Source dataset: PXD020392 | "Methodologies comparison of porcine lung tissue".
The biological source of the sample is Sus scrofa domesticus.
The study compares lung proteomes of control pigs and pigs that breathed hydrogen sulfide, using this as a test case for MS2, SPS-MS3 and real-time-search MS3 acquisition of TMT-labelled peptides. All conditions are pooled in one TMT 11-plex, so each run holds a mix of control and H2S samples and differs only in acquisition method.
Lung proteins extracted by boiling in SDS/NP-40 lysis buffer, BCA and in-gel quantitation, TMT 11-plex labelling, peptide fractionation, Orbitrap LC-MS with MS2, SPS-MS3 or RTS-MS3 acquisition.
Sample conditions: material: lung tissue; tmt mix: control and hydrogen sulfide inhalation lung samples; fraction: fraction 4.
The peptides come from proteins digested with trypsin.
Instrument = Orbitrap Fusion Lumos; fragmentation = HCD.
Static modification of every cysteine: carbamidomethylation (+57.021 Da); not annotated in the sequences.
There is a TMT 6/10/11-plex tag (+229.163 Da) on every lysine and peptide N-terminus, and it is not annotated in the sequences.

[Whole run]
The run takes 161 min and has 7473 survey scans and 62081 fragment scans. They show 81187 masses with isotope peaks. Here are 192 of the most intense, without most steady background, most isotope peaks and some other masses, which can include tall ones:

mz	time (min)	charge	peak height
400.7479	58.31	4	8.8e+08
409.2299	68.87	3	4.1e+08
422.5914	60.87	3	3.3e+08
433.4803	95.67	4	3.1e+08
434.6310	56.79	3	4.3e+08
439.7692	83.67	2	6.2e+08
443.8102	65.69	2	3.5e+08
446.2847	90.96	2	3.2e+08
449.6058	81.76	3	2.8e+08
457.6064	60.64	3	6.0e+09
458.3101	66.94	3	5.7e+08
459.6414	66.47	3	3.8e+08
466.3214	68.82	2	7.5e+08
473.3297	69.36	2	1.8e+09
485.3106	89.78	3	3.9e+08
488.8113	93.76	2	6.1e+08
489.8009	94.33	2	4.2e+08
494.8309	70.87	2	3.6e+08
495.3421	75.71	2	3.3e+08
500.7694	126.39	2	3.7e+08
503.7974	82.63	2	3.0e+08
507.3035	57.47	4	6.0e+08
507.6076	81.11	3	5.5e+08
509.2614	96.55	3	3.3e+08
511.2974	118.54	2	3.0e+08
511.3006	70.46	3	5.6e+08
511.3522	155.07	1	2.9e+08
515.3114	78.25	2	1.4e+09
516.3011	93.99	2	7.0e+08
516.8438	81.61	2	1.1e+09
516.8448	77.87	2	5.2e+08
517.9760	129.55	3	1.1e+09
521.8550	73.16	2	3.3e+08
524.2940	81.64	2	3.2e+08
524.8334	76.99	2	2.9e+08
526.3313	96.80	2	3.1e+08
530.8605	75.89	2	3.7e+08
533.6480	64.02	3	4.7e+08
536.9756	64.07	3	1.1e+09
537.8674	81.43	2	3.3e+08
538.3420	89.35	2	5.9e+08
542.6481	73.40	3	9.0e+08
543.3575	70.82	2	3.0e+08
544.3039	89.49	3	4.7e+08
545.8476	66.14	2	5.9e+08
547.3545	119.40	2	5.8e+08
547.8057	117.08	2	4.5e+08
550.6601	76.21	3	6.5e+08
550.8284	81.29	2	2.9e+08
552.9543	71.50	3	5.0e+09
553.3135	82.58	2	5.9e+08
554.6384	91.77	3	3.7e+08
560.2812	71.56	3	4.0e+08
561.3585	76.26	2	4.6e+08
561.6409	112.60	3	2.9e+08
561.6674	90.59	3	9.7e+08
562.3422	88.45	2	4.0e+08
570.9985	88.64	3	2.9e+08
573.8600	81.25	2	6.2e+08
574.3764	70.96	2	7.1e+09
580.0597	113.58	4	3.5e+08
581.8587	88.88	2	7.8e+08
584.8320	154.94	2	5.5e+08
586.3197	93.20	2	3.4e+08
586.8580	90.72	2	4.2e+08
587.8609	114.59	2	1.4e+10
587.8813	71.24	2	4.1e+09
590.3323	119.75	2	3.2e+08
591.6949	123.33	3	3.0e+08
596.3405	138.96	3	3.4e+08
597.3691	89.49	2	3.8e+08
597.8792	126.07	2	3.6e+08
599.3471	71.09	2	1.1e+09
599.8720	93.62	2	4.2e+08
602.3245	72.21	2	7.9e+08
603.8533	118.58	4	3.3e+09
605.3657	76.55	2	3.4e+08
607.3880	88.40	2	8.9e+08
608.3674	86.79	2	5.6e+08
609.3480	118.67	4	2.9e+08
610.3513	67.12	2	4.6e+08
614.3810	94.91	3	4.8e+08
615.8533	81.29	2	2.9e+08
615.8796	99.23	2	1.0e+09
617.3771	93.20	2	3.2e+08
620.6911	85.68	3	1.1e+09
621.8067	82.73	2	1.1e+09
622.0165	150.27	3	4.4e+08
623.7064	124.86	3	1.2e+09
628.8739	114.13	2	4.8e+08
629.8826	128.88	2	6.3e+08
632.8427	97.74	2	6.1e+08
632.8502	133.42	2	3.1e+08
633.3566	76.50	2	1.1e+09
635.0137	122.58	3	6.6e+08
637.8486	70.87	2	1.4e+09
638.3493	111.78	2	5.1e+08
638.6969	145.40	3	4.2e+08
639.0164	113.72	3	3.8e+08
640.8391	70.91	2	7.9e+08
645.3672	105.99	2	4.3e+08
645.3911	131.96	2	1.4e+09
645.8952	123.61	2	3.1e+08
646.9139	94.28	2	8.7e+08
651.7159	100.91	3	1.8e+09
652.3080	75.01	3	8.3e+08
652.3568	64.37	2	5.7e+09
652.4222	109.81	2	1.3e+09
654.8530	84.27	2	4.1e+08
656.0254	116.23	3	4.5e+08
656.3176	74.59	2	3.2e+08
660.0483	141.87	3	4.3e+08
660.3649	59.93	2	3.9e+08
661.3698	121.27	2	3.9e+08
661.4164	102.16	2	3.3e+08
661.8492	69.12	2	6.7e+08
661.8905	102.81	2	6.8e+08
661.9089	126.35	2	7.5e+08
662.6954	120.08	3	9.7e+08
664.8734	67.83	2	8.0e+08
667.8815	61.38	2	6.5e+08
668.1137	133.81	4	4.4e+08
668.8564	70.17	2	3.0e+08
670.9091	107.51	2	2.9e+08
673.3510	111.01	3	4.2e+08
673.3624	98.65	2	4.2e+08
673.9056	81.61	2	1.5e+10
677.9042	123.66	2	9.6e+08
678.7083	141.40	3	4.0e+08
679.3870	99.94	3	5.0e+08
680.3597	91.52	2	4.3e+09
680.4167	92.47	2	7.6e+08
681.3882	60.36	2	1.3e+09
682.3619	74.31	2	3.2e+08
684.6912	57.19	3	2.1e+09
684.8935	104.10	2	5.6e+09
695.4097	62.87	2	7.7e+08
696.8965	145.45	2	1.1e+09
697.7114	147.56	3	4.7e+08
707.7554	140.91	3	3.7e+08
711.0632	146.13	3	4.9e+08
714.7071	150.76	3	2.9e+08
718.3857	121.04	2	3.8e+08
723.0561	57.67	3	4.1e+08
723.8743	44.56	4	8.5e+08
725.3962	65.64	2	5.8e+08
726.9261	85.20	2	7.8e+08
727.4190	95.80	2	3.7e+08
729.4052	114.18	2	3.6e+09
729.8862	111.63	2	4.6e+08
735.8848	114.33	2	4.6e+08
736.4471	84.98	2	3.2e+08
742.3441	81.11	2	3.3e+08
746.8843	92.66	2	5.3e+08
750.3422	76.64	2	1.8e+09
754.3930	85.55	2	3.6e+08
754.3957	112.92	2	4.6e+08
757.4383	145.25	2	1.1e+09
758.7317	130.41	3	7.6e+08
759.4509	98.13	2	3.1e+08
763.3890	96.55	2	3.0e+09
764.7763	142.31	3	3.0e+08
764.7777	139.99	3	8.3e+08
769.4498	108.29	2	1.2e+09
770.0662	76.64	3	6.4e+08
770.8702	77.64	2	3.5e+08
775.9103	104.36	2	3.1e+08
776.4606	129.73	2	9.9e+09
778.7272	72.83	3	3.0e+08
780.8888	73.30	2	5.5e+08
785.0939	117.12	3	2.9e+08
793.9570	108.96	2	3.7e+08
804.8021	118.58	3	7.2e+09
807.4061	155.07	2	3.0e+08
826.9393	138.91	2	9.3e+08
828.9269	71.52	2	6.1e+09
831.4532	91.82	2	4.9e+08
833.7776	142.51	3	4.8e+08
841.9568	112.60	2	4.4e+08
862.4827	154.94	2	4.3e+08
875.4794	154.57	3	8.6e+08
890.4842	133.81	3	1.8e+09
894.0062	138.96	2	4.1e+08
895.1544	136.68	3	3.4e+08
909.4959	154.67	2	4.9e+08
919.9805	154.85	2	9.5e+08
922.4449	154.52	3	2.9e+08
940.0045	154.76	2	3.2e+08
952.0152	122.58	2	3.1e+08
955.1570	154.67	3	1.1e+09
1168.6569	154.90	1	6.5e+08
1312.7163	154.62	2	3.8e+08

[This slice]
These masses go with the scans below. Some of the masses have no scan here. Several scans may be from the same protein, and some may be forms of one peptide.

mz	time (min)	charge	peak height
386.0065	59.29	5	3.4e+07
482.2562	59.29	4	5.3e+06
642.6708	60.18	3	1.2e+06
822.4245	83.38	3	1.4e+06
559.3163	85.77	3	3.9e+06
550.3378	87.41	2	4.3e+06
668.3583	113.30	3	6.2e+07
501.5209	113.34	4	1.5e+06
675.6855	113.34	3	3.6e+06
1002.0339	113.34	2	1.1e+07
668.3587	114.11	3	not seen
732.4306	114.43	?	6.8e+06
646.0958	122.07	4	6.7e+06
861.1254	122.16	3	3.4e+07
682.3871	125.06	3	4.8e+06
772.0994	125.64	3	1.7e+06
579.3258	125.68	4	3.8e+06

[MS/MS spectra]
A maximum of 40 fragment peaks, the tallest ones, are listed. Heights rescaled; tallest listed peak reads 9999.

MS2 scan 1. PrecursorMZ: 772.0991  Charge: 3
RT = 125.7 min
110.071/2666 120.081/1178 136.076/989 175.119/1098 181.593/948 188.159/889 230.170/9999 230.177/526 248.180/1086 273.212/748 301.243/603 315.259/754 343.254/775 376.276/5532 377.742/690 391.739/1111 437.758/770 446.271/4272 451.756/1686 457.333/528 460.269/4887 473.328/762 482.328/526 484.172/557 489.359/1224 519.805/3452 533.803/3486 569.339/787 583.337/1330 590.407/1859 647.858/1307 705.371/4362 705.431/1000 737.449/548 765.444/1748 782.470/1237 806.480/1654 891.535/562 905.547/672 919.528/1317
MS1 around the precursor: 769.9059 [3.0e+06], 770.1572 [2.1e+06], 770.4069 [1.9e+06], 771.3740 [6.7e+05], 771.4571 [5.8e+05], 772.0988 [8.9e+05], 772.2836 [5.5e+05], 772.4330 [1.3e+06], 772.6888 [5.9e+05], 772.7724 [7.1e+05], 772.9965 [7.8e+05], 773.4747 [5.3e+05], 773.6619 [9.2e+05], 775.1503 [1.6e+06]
Candidate sequences:
1) LRPGEHFVEDVTDTLK (almost certain, 99%)
Protein: ArfGAP with RhoGAP domain, ankyrin repeat and PH domain 3 (ARAP3, A0A8D0RYP9)
Assignments:
Imm-H: 110.07
Imm-F: 120.08
whole tag: 230.17
a1: 315.26
b1: 343.25
y1: 376.28
b5(2+): 391.74
b6-17(2+): 451.76
b6(2+): 460.27
b2-17: 482.33
y2: 489.36
b7(2+): 533.80
b8(2+): 583.34
y3: 590.41
b9(2+): 647.86
b10(2+): 705.37
y4: 705.43
b5-17: 765.44
b5: 782.47
y5: 806.48
a6: 891.54
y6: 905.55
b6: 919.53

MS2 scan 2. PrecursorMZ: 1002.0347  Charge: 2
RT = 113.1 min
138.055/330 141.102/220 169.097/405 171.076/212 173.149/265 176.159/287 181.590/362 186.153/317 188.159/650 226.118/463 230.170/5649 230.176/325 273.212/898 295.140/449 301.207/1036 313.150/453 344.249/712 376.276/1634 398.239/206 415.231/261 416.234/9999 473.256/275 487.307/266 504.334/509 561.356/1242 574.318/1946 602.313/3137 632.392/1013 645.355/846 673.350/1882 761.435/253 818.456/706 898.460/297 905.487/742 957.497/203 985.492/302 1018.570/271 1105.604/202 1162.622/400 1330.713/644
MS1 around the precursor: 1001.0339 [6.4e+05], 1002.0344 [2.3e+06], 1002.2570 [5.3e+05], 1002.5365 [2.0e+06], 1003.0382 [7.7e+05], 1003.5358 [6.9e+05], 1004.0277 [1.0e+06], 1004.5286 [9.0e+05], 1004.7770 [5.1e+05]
Candidate sequences:
1) ADWAPAGSLSGEAGQK (almost certain, 99%)
Protein: Na(+)/H(+) exchange regulatory cofactor NHE-RF (A0A481BZK7)
Assignments:
AP-28 internal: 141.10
AP internal: 169.10
PAG internal: 226.12
whole tag: 230.17
a1: 273.21
b1: 301.21
PAGS internal: 313.15
y1: 376.28
b2: 416.23
y2-17: 487.31
y2: 504.33
y3: 561.36
a3: 574.32
b3: 602.31
y4: 632.39
a4: 645.36
b4: 673.35
y5: 761.44
y6: 818.46
b7: 898.46
y7: 905.49
a8: 957.50
b8: 985.49
y8: 1018.57
y9: 1105.60
y10: 1162.62
y12: 1330.71

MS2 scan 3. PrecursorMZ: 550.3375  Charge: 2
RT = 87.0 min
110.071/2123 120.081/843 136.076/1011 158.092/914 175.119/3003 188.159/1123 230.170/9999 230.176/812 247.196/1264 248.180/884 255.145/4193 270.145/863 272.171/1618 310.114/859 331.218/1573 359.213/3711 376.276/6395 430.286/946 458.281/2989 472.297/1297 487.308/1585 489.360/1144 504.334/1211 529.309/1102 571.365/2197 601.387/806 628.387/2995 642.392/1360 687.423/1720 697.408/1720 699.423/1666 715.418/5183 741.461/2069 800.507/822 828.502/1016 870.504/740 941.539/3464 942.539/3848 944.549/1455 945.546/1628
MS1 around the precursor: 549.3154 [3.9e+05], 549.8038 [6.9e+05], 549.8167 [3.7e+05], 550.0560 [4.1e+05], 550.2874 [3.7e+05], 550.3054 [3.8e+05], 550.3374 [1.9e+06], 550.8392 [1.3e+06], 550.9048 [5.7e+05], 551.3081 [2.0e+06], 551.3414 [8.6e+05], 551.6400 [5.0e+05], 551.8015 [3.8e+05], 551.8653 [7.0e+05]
Candidate sequences:
1) EVIGSLPR (almost certain, 99%)
Protein: ArfGAP with RhoGAP domain, ankyrin repeat and PH domain 3 (ARAP3, A0A8D0RYP9)
Assignments:
y1-17: 158.09
y1: 175.12
whole tag: 230.17
y2-17: 255.15
y2: 272.17
a1: 331.22
b1: 359.21
a2: 430.29
b2: 458.28
y5: 529.31
b3: 571.37
b4: 628.39
y6: 642.39
a5: 687.42
b5-18: 697.41
b5: 715.42
y7: 741.46
a6: 800.51
b6: 828.50

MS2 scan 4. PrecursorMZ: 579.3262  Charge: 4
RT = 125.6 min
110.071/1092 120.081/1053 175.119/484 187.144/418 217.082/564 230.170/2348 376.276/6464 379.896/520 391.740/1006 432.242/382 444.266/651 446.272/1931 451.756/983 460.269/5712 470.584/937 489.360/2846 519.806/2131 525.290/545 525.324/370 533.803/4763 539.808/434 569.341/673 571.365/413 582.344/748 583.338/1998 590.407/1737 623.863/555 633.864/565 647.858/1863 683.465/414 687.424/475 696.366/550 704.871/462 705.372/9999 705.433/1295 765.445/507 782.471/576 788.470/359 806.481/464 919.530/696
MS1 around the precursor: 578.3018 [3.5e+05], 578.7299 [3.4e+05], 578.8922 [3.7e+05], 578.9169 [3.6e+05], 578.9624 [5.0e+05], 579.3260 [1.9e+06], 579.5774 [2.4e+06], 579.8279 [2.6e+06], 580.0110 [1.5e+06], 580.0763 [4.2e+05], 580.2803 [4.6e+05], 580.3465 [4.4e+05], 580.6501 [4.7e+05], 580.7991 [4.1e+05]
The same neutral mass as scan 1, at another charge and at about the same time. Recurring here: scan 1's b8(2+), b9(2+), b10(2+), y1, y2, y3, y4 and y5.
Candidate sequences:
1) LRPGEHFVEDVTDTLK (almost certain, 99%)
Protein: ArfGAP with RhoGAP domain, ankyrin repeat and PH domain 3 (ARAP3, A0A8D0RYP9)
Assignments:
Imm-H: 110.07
Imm-F: 120.08
TD internal: 217.08
whole tag: 230.17
y1: 376.28
b5(2+): 391.74
b9(3+): 432.24
b6-17(2+): 451.76
b6(2+): 460.27
b10(3+): 470.58
y2: 489.36
b7-17(2+): 525.29
b7(2+): 533.80
b8(2+): 583.34
y3: 590.41
b9(2+): 647.86
y4-18: 687.42
b10-18(2+): 696.37
b10(2+): 705.37
y4: 705.43
b5-17: 765.45
b5: 782.47
y5-18: 788.47
y5: 806.48
b6: 919.53

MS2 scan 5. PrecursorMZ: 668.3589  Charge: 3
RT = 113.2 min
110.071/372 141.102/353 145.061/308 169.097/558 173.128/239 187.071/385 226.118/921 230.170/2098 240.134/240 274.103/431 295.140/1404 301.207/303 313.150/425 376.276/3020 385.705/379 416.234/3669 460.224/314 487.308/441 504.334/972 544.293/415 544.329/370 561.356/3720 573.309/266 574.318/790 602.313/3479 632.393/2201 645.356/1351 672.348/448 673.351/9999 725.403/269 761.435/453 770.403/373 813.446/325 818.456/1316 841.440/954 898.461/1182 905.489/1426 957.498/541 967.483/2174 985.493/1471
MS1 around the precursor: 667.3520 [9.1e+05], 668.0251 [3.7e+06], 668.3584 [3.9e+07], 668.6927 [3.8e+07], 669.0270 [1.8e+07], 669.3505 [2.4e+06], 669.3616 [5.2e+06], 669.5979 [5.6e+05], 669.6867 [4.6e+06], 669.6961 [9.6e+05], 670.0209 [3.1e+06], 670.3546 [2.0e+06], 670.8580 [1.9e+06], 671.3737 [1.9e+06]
Same neutral mass as scan 2, at another charge and at about the same time. Shared peaks include scan 2's b8, y1, y2, y3, y4, y5, y6 and y7.
Candidate sequences:
1) ADWAPAGSLSGEAGQK (almost certain, 99%)
Protein: Na(+)/H(+) exchange regulatory cofactor NHE-RF (A0A481BZK7)
Assignments:
AP-28 internal: 141.10
GS internal: 145.06
AP internal: 169.10
GE internal: 187.07
PAG internal: 226.12
whole tag: 230.17
APA internal: 240.13
SGE internal: 274.10
b1: 301.21
PAGS internal: 313.15
y1: 376.28
b2: 416.23
y2-17: 487.31
y2: 504.33
y3-17: 544.33
y3: 561.36
y10-17(2+): 573.31
a3: 574.32
b3: 602.31
y4: 632.39
a4: 645.36
b4: 673.35
y5: 761.44
b5: 770.40
a6: 813.45
y6: 818.46
b6: 841.44
b7: 898.46
y7: 905.49
a8: 957.50
b8-18: 967.48
b8: 985.49

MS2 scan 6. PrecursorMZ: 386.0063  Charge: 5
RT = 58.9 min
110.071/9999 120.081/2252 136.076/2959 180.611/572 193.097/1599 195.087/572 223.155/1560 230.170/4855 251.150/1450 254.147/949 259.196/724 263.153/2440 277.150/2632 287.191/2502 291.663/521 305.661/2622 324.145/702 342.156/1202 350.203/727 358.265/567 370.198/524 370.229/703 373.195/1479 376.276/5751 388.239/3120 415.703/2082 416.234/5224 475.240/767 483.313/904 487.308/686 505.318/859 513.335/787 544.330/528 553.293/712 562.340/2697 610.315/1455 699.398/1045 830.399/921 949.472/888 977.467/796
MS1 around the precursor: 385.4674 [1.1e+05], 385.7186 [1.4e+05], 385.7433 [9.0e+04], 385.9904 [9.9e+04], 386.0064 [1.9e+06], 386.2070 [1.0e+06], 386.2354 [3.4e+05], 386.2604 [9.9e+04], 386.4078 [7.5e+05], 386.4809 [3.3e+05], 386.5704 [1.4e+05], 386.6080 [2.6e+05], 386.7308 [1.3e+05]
Candidate sequences:
1) GEHGYGFHLHGEK (almost certain, 99%)
Protein: Na(+)/H(+) exchange regulatory cofactor NHE-RF (A0A481BZK7)
Assignments:
Imm-H: 110.07
Imm-F: 120.08
Imm-Y: 136.08
HG internal: 195.09
HL-28 internal: 223.16
whole tag: 230.17
HL internal: 251.15
a1: 259.20
b3(2+): 277.15
b1: 287.19
b4(2+): 305.66
GFH internal: 342.16
y4(2+): 350.20
y1-18: 358.27
y1: 376.28
a2: 388.24
b6(2+): 415.70
b2: 416.23
y2-18: 487.31
y2: 505.32
y3-18: 544.33
b3: 553.29
y3: 562.34
b4: 610.32
y4: 699.40
b6: 830.40
a7: 949.47
b7: 977.47

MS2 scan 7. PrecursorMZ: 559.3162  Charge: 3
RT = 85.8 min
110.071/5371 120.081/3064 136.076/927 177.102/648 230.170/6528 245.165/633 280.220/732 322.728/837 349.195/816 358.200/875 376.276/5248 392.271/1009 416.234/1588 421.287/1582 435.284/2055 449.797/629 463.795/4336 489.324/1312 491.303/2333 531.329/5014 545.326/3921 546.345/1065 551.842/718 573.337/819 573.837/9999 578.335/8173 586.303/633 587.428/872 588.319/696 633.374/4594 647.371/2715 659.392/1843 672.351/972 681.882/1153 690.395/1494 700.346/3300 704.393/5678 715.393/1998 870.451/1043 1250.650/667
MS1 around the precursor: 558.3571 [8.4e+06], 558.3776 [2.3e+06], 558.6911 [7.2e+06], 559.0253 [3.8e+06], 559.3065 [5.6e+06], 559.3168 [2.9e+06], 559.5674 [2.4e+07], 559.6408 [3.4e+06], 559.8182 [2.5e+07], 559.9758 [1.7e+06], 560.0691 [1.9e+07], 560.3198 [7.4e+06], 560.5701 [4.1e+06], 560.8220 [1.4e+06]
Candidate sequences:
1) KGPQGYGFNLH (almost certain, 99%)
Protein: Na(+)/H(+) exchange regulatory cofactor NHE-RF (A0A481BZK7)
Assignments:
Imm-H: 110.07
Imm-F: 120.08
Imm-Y: 136.08
whole tag: 230.17
b2(2+): 322.73
b4(2+): 435.28
b5(2+): 463.80
b6(2+): 545.33
b7(2+): 573.84
b1: 587.43
b8(2+): 647.37
b9(2+): 704.39

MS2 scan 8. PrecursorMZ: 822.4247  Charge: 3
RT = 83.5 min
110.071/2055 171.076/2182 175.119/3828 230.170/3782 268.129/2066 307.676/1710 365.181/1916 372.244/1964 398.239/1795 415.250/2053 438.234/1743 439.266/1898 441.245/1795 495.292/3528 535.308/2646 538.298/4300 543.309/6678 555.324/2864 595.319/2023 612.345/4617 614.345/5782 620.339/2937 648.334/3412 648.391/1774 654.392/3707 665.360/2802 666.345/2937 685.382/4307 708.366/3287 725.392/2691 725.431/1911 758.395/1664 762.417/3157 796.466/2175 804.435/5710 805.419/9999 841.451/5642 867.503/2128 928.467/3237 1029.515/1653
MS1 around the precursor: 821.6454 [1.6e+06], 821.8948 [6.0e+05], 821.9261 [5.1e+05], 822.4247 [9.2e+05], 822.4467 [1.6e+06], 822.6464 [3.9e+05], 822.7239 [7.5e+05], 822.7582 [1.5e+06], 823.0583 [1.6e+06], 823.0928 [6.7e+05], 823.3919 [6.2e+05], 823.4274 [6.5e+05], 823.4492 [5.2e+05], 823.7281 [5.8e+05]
Candidate sequences:
1) GGAQAAQDTAPDSAQAAAPTPALR (highly likely, 90%)
Protein: ArfGAP with RhoGAP domain, ankyrin repeat and PH domain 3 (ARAP3, A0A8D0RYP9)
Assignments:
y1: 175.12
whole tag: 230.17
b3: 415.25
y4-17: 439.27
b4: 543.31
b5: 614.35
y6: 654.39
b6: 685.38
y7: 725.43
y8: 796.47
y9: 867.50
b8: 928.47
b9: 1029.52

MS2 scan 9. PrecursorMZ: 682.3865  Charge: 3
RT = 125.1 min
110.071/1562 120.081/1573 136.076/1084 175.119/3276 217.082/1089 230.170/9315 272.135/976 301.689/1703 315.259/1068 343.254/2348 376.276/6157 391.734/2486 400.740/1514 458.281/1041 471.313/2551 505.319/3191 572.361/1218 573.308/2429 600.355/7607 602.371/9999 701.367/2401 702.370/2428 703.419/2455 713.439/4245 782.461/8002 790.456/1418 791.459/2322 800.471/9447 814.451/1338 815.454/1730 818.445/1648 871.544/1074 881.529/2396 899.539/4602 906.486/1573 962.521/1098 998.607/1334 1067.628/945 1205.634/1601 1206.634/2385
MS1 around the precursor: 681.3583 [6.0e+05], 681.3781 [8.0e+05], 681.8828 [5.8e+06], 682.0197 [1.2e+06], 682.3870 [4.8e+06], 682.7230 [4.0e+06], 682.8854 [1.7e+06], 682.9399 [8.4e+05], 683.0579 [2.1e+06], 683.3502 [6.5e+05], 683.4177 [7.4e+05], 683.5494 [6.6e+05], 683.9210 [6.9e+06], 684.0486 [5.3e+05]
Candidate sequences:
1) LQEISVVSAADTPEK (almost certain, 99%)
Protein: ArfGAP with RhoGAP domain, ankyrin repeat and PH domain 3 (ARAP3, A0A8D0RYP9)
Assignments:
DT internal: 217.08
whole tag: 230.17
y3(2+): 301.69
a1: 315.26
b1: 343.25
y1: 376.28
b2: 471.31
y2: 505.32
a3: 572.36
b3: 600.36
y3: 602.37
y4: 703.42
b4: 713.44
b5-18: 782.46
b5: 800.47
y5: 818.45
a6: 871.54
b6-18: 881.53
b6: 899.54
b7: 998.61
b8-18: 1067.63
Probable second peptide in the scan: LDDQIFLNR, charge 2, m/z 681.88; its peaks: y1 175.12, b2 458.28, b3 573.31, b4 701.37, y6 790.46, b5 814.45

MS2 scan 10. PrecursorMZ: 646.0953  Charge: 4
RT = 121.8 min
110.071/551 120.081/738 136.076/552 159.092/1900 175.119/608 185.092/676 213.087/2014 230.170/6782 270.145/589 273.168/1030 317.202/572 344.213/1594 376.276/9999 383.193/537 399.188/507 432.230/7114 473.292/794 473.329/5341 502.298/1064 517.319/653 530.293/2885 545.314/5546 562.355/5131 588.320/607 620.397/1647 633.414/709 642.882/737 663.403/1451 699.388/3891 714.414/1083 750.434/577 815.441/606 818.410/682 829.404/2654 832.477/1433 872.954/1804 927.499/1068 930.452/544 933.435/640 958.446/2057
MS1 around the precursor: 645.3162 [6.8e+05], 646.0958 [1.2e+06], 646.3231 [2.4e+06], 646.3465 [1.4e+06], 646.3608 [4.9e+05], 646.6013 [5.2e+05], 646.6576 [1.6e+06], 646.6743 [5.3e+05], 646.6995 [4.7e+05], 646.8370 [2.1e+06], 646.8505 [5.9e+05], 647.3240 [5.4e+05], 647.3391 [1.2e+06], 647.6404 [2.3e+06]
Candidate sequences:
1) SDLPGLDKDTEDSSTWK (almost certain, 99%)
Protein: Na(+)/H(+) exchange regulatory cofactor NHE-RF (A0A481BZK7)
Assignments:
Imm-W: 159.09
whole tag: 230.17
y2-17(2+): 273.17
b1: 317.20
y1: 376.28
DLPG internal: 383.19
b2: 432.23
DK internal: 473.29
a3: 517.32
b3: 545.31
y2: 562.36
DKD internal: 588.32
b8(2+): 642.88
y3: 663.40
b5: 699.39
y4: 750.43
b11(2+): 815.44
b12(2+): 872.95
b7: 927.50
Probable second peptide in the scan: NWPSDEM[Oxidation]PDFPK, charge 3, m/z 646.32; its peaks: y2 473.33, b2 530.29, y3 620.40, b5 829.40, y5 832.48, b6 958.45

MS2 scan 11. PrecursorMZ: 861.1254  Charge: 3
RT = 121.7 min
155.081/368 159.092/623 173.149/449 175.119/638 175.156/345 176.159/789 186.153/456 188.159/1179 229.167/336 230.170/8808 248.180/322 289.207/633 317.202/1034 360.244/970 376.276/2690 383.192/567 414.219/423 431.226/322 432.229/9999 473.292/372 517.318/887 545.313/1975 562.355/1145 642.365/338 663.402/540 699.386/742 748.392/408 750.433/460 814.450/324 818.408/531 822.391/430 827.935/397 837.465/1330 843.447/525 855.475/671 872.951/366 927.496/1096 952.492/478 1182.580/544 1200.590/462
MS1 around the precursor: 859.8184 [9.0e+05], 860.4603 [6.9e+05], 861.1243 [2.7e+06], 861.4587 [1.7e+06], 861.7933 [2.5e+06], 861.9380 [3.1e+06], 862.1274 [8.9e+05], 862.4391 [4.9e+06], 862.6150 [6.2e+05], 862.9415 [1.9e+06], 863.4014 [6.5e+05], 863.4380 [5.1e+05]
Same neutral mass as scan 10, in a different charge state and at about the same time. Recurring here: scan 10's b3, b5, b7, b12(2+), y1, y2, y3 and y4.
Candidate sequences:
1) SDLPGLDKDTEDSSTWK (almost certain, 99%)
Protein: Na(+)/H(+) exchange regulatory cofactor NHE-RF (A0A481BZK7)
Assignments:
PG internal: 155.08
Imm-W: 159.09
whole tag: 230.17
a1: 289.21
b1: 317.20
y1: 376.28
DLPG internal: 383.19
b2-18: 414.22
b2: 432.23
DK internal: 473.29
a3: 517.32
b3: 545.31
y2: 562.36
b4: 642.37
y3: 663.40
b5: 699.39
y4: 750.43
y10(2+): 827.94
y5: 837.47
PGLDKD internal: 855.48
b12(2+): 872.95
b7: 927.50
y6: 952.49
y8: 1182.58

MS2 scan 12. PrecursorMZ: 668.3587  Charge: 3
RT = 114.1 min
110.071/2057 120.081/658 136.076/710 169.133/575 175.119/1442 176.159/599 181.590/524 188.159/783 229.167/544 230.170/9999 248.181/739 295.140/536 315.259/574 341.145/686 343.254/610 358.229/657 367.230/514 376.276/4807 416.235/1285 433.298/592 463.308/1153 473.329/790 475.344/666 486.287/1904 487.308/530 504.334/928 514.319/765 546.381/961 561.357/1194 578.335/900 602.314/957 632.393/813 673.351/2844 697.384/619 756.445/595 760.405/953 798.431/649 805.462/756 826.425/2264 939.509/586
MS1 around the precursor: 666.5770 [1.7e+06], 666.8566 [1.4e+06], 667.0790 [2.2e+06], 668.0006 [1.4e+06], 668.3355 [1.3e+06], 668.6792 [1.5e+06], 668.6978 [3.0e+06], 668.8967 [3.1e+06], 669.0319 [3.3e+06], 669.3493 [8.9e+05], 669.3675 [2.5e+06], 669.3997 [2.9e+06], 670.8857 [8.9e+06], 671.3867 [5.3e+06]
The same neutral mass as scan 2, at another charge. Shared peaks include scan 2's b2, b3, b4, y1, y2, y3 and y4.
Candidate sequences:
1) ADWAPAGSLSGEAGQK (highly likely, 90%)
Protein: Na(+)/H(+) exchange regulatory cofactor NHE-RF (A0A481BZK7)
Assignments:
whole tag: 230.17
y1: 376.28
b2: 416.24
y2-17: 487.31
y2: 504.33
y3: 561.36
b3: 602.31
y4: 632.39
b4: 673.35

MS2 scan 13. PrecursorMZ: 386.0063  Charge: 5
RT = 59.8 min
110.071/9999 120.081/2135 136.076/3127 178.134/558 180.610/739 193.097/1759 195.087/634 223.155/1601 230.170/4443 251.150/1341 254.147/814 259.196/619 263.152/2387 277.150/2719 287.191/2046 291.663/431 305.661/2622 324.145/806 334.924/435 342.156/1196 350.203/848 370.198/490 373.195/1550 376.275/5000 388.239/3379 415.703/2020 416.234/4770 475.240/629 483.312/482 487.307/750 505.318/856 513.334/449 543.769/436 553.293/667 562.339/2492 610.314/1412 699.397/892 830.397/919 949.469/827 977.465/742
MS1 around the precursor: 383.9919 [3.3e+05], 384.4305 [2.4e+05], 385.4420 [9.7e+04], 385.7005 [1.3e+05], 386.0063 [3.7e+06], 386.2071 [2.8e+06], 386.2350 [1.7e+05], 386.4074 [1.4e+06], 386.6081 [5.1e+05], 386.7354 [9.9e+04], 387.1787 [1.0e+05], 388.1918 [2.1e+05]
The same precursor as scan 6. The peaks in common include scan 6's b6, b6(2+), b7, y1, y2, y3, y4 and y4(2+).
Candidate sequences:
1) GEHGYGFHLHGEK (almost certain, 99%)
Protein: Na(+)/H(+) exchange regulatory cofactor NHE-RF (A0A481BZK7)
Assignments:
Imm-H: 110.07
Imm-F: 120.08
Imm-Y: 136.08
HG internal: 195.09
HL-28 internal: 223.16
whole tag: 230.17
HL internal: 251.15
a1: 259.20
b3(2+): 277.15
b1: 287.19
b4(2+): 305.66
GFH internal: 342.16
y4(2+): 350.20
y1: 376.28
a2: 388.24
b6(2+): 415.70
b2: 416.23
y2-18: 487.31
y2: 505.32
b3: 553.29
y3: 562.34
b4: 610.31
y4: 699.40
b6: 830.40
a7: 949.47
b7: 977.47

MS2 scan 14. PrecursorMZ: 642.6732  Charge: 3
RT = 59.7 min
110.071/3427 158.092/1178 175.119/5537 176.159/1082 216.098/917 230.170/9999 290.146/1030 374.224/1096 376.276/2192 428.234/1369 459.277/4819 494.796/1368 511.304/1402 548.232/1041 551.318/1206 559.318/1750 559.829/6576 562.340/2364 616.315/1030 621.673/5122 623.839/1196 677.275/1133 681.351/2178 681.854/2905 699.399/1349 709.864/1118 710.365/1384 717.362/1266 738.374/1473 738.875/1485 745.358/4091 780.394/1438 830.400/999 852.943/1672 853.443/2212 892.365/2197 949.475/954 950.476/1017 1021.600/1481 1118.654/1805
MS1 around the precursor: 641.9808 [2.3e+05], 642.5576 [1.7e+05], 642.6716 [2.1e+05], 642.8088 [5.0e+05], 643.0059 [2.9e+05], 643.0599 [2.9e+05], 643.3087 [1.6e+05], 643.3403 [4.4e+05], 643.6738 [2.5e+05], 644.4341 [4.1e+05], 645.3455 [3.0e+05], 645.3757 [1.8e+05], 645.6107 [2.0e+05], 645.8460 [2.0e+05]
Same neutral mass as scan 6, at another charge. Recurring here: scan 6's b6, y1, y3 and y4.
Candidate sequences:
1) GEHGYGFHLHGEK (highly likely, 90%)
Protein: Na(+)/H(+) exchange regulatory cofactor NHE-RF (A0A481BZK7)
Assignments:
Imm-H: 110.07
whole tag: 230.17
y1: 376.28
y3: 562.34
y4: 699.40
b6: 830.40

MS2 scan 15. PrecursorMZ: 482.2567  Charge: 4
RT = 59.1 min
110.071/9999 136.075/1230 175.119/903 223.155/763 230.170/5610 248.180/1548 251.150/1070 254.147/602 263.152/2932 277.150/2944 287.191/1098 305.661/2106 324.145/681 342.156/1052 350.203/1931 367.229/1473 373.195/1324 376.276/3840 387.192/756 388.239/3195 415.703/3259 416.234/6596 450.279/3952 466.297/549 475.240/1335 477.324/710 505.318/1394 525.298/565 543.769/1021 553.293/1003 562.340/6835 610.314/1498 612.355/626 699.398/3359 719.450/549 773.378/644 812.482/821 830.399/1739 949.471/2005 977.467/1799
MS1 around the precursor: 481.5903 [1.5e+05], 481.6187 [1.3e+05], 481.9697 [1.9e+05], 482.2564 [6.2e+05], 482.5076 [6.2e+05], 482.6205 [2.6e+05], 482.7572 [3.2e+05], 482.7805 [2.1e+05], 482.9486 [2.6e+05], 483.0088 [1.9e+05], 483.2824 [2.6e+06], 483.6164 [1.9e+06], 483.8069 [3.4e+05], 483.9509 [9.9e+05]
The same neutral mass as scan 14, in a different charge state. Shared peaks include scan 14's b6, y1, y3 and y4.
Candidate sequences:
1) GEHGYGFHLHGEK (almost certain, 99%)
Protein: Na(+)/H(+) exchange regulatory cofactor NHE-RF (A0A481BZK7)
Assignments:
Imm-H: 110.07
Imm-Y: 136.08
HL-28 internal: 223.16
whole tag: 230.17
HL internal: 251.15
b3(2+): 277.15
b1: 287.19
b4(2+): 305.66
GFH internal: 342.16
y4(2+): 350.20
y1: 376.28
b5(2+): 387.19
a2: 388.24
b6(2+): 415.70
b2: 416.23
y2: 505.32
a3: 525.30
b3: 553.29
y3: 562.34
b4: 610.31
y4: 699.40
b5: 773.38
y5: 812.48
b6: 830.40
a7: 949.47
b7: 977.47

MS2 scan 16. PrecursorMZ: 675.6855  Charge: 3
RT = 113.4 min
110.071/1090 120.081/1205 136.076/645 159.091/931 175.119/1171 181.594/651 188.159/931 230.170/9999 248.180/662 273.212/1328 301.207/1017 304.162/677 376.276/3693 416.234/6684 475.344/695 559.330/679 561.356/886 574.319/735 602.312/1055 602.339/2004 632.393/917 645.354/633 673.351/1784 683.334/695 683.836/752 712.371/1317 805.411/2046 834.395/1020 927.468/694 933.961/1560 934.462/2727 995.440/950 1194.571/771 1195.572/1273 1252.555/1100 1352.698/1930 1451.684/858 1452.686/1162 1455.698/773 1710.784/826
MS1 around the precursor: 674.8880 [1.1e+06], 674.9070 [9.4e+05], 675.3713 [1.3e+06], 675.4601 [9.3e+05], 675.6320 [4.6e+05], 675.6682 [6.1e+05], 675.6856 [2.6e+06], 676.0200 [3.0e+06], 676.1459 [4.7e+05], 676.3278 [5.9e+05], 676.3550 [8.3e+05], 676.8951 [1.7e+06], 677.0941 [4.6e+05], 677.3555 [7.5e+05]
Compared with scan 5, this peptide measures about 21.98 Da heavier. Shared peaks include that scan's b1, b2, b3, b4, y1, y3 and y4. Shifted by that mass: scan 5's y7 to 927.47.
Candidate sequences:
1) ADWAPAGSLSGEAGQK with a sodium ion in place of a proton (+21.982 Da) (unlocalised) (highly likely, 90%)
Protein: Na(+)/H(+) exchange regulatory cofactor NHE-RF (A0A481BZK7)
Assignments:
Imm-W: 159.09
whole tag: 230.17
a1: 273.21
b1: 301.21
y1: 376.28
b2: 416.23
y3: 561.36
a3: 574.32
b3: 602.31
y4: 632.39
a4: 645.35
b4: 673.35
y13(2+): 712.37
y14(2+): 805.41
y7: 927.47
y12: 1352.70

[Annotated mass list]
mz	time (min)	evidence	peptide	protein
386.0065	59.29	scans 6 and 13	GEHGYGFHLHGEK	Na(+)/H(+) exchange regulatory cofactor NHE-RF (A0A481BZK7)
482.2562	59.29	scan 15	GEHGYGFHLHGEK	Na(+)/H(+) exchange regulatory cofactor NHE-RF (A0A481BZK7)
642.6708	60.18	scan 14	GEHGYGFHLHGEK	Na(+)/H(+) exchange regulatory cofactor NHE-RF (A0A481BZK7)
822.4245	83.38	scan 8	GGAQAAQDTAPDSAQAAAPTPALR	ARAP3
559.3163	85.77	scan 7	KGPQGYGFNLH	Na(+)/H(+) exchange regulatory cofactor NHE-RF (A0A481BZK7)
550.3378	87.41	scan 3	EVIGSLPR	ARAP3
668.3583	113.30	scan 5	ADWAPAGSLSGEAGQK	Na(+)/H(+) exchange regulatory cofactor NHE-RF (A0A481BZK7)
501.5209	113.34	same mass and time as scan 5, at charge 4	ADWAPAGSLSGEAGQK	Na(+)/H(+) exchange regulatory cofactor NHE-RF (A0A481BZK7)
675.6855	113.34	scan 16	ADWAPAGSLSGEAGQK and a sodium ion in place of a proton (+21.982 Da), position not fixed by the fragments	Na(+)/H(+) exchange regulatory cofactor NHE-RF (A0A481BZK7)
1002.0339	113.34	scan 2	ADWAPAGSLSGEAGQK	Na(+)/H(+) exchange regulatory cofactor NHE-RF (A0A481BZK7)
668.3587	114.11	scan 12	ADWAPAGSLSGEAGQK	Na(+)/H(+) exchange regulatory cofactor NHE-RF (A0A481BZK7)
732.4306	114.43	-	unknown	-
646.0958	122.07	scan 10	SDLPGLDKDTEDSSTWK	Na(+)/H(+) exchange regulatory cofactor NHE-RF (A0A481BZK7)
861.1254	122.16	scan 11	SDLPGLDKDTEDSSTWK	Na(+)/H(+) exchange regulatory cofactor NHE-RF (A0A481BZK7)
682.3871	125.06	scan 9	LQEISVVSAADTPEK	ARAP3
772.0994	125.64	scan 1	LRPGEHFVEDVTDTLK	ARAP3
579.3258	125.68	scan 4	LRPGEHFVEDVTDTLK	ARAP3

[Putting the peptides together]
- Scans 1, 3, 4, 8 and 9: 4 peptides of ArfGAP with RhoGAP domain, ankyrin repeat and PH domain 3 (ARAP3, A0A8D0RYP9). These scans cover residues 89-112, 858-872, 970-985 and 1022-1029 of its 1548 residues.
- Scans 2, 5, 6, 7, 10, 11, 12, 13, 14, 15 and 16: 4 peptides of Na(+)/H(+) exchange regulatory cofactor NHE-RF (A0A481BZK7). These scans cover residues 17-29, 123-138, 156-166 and 275-291 of its 337 residues.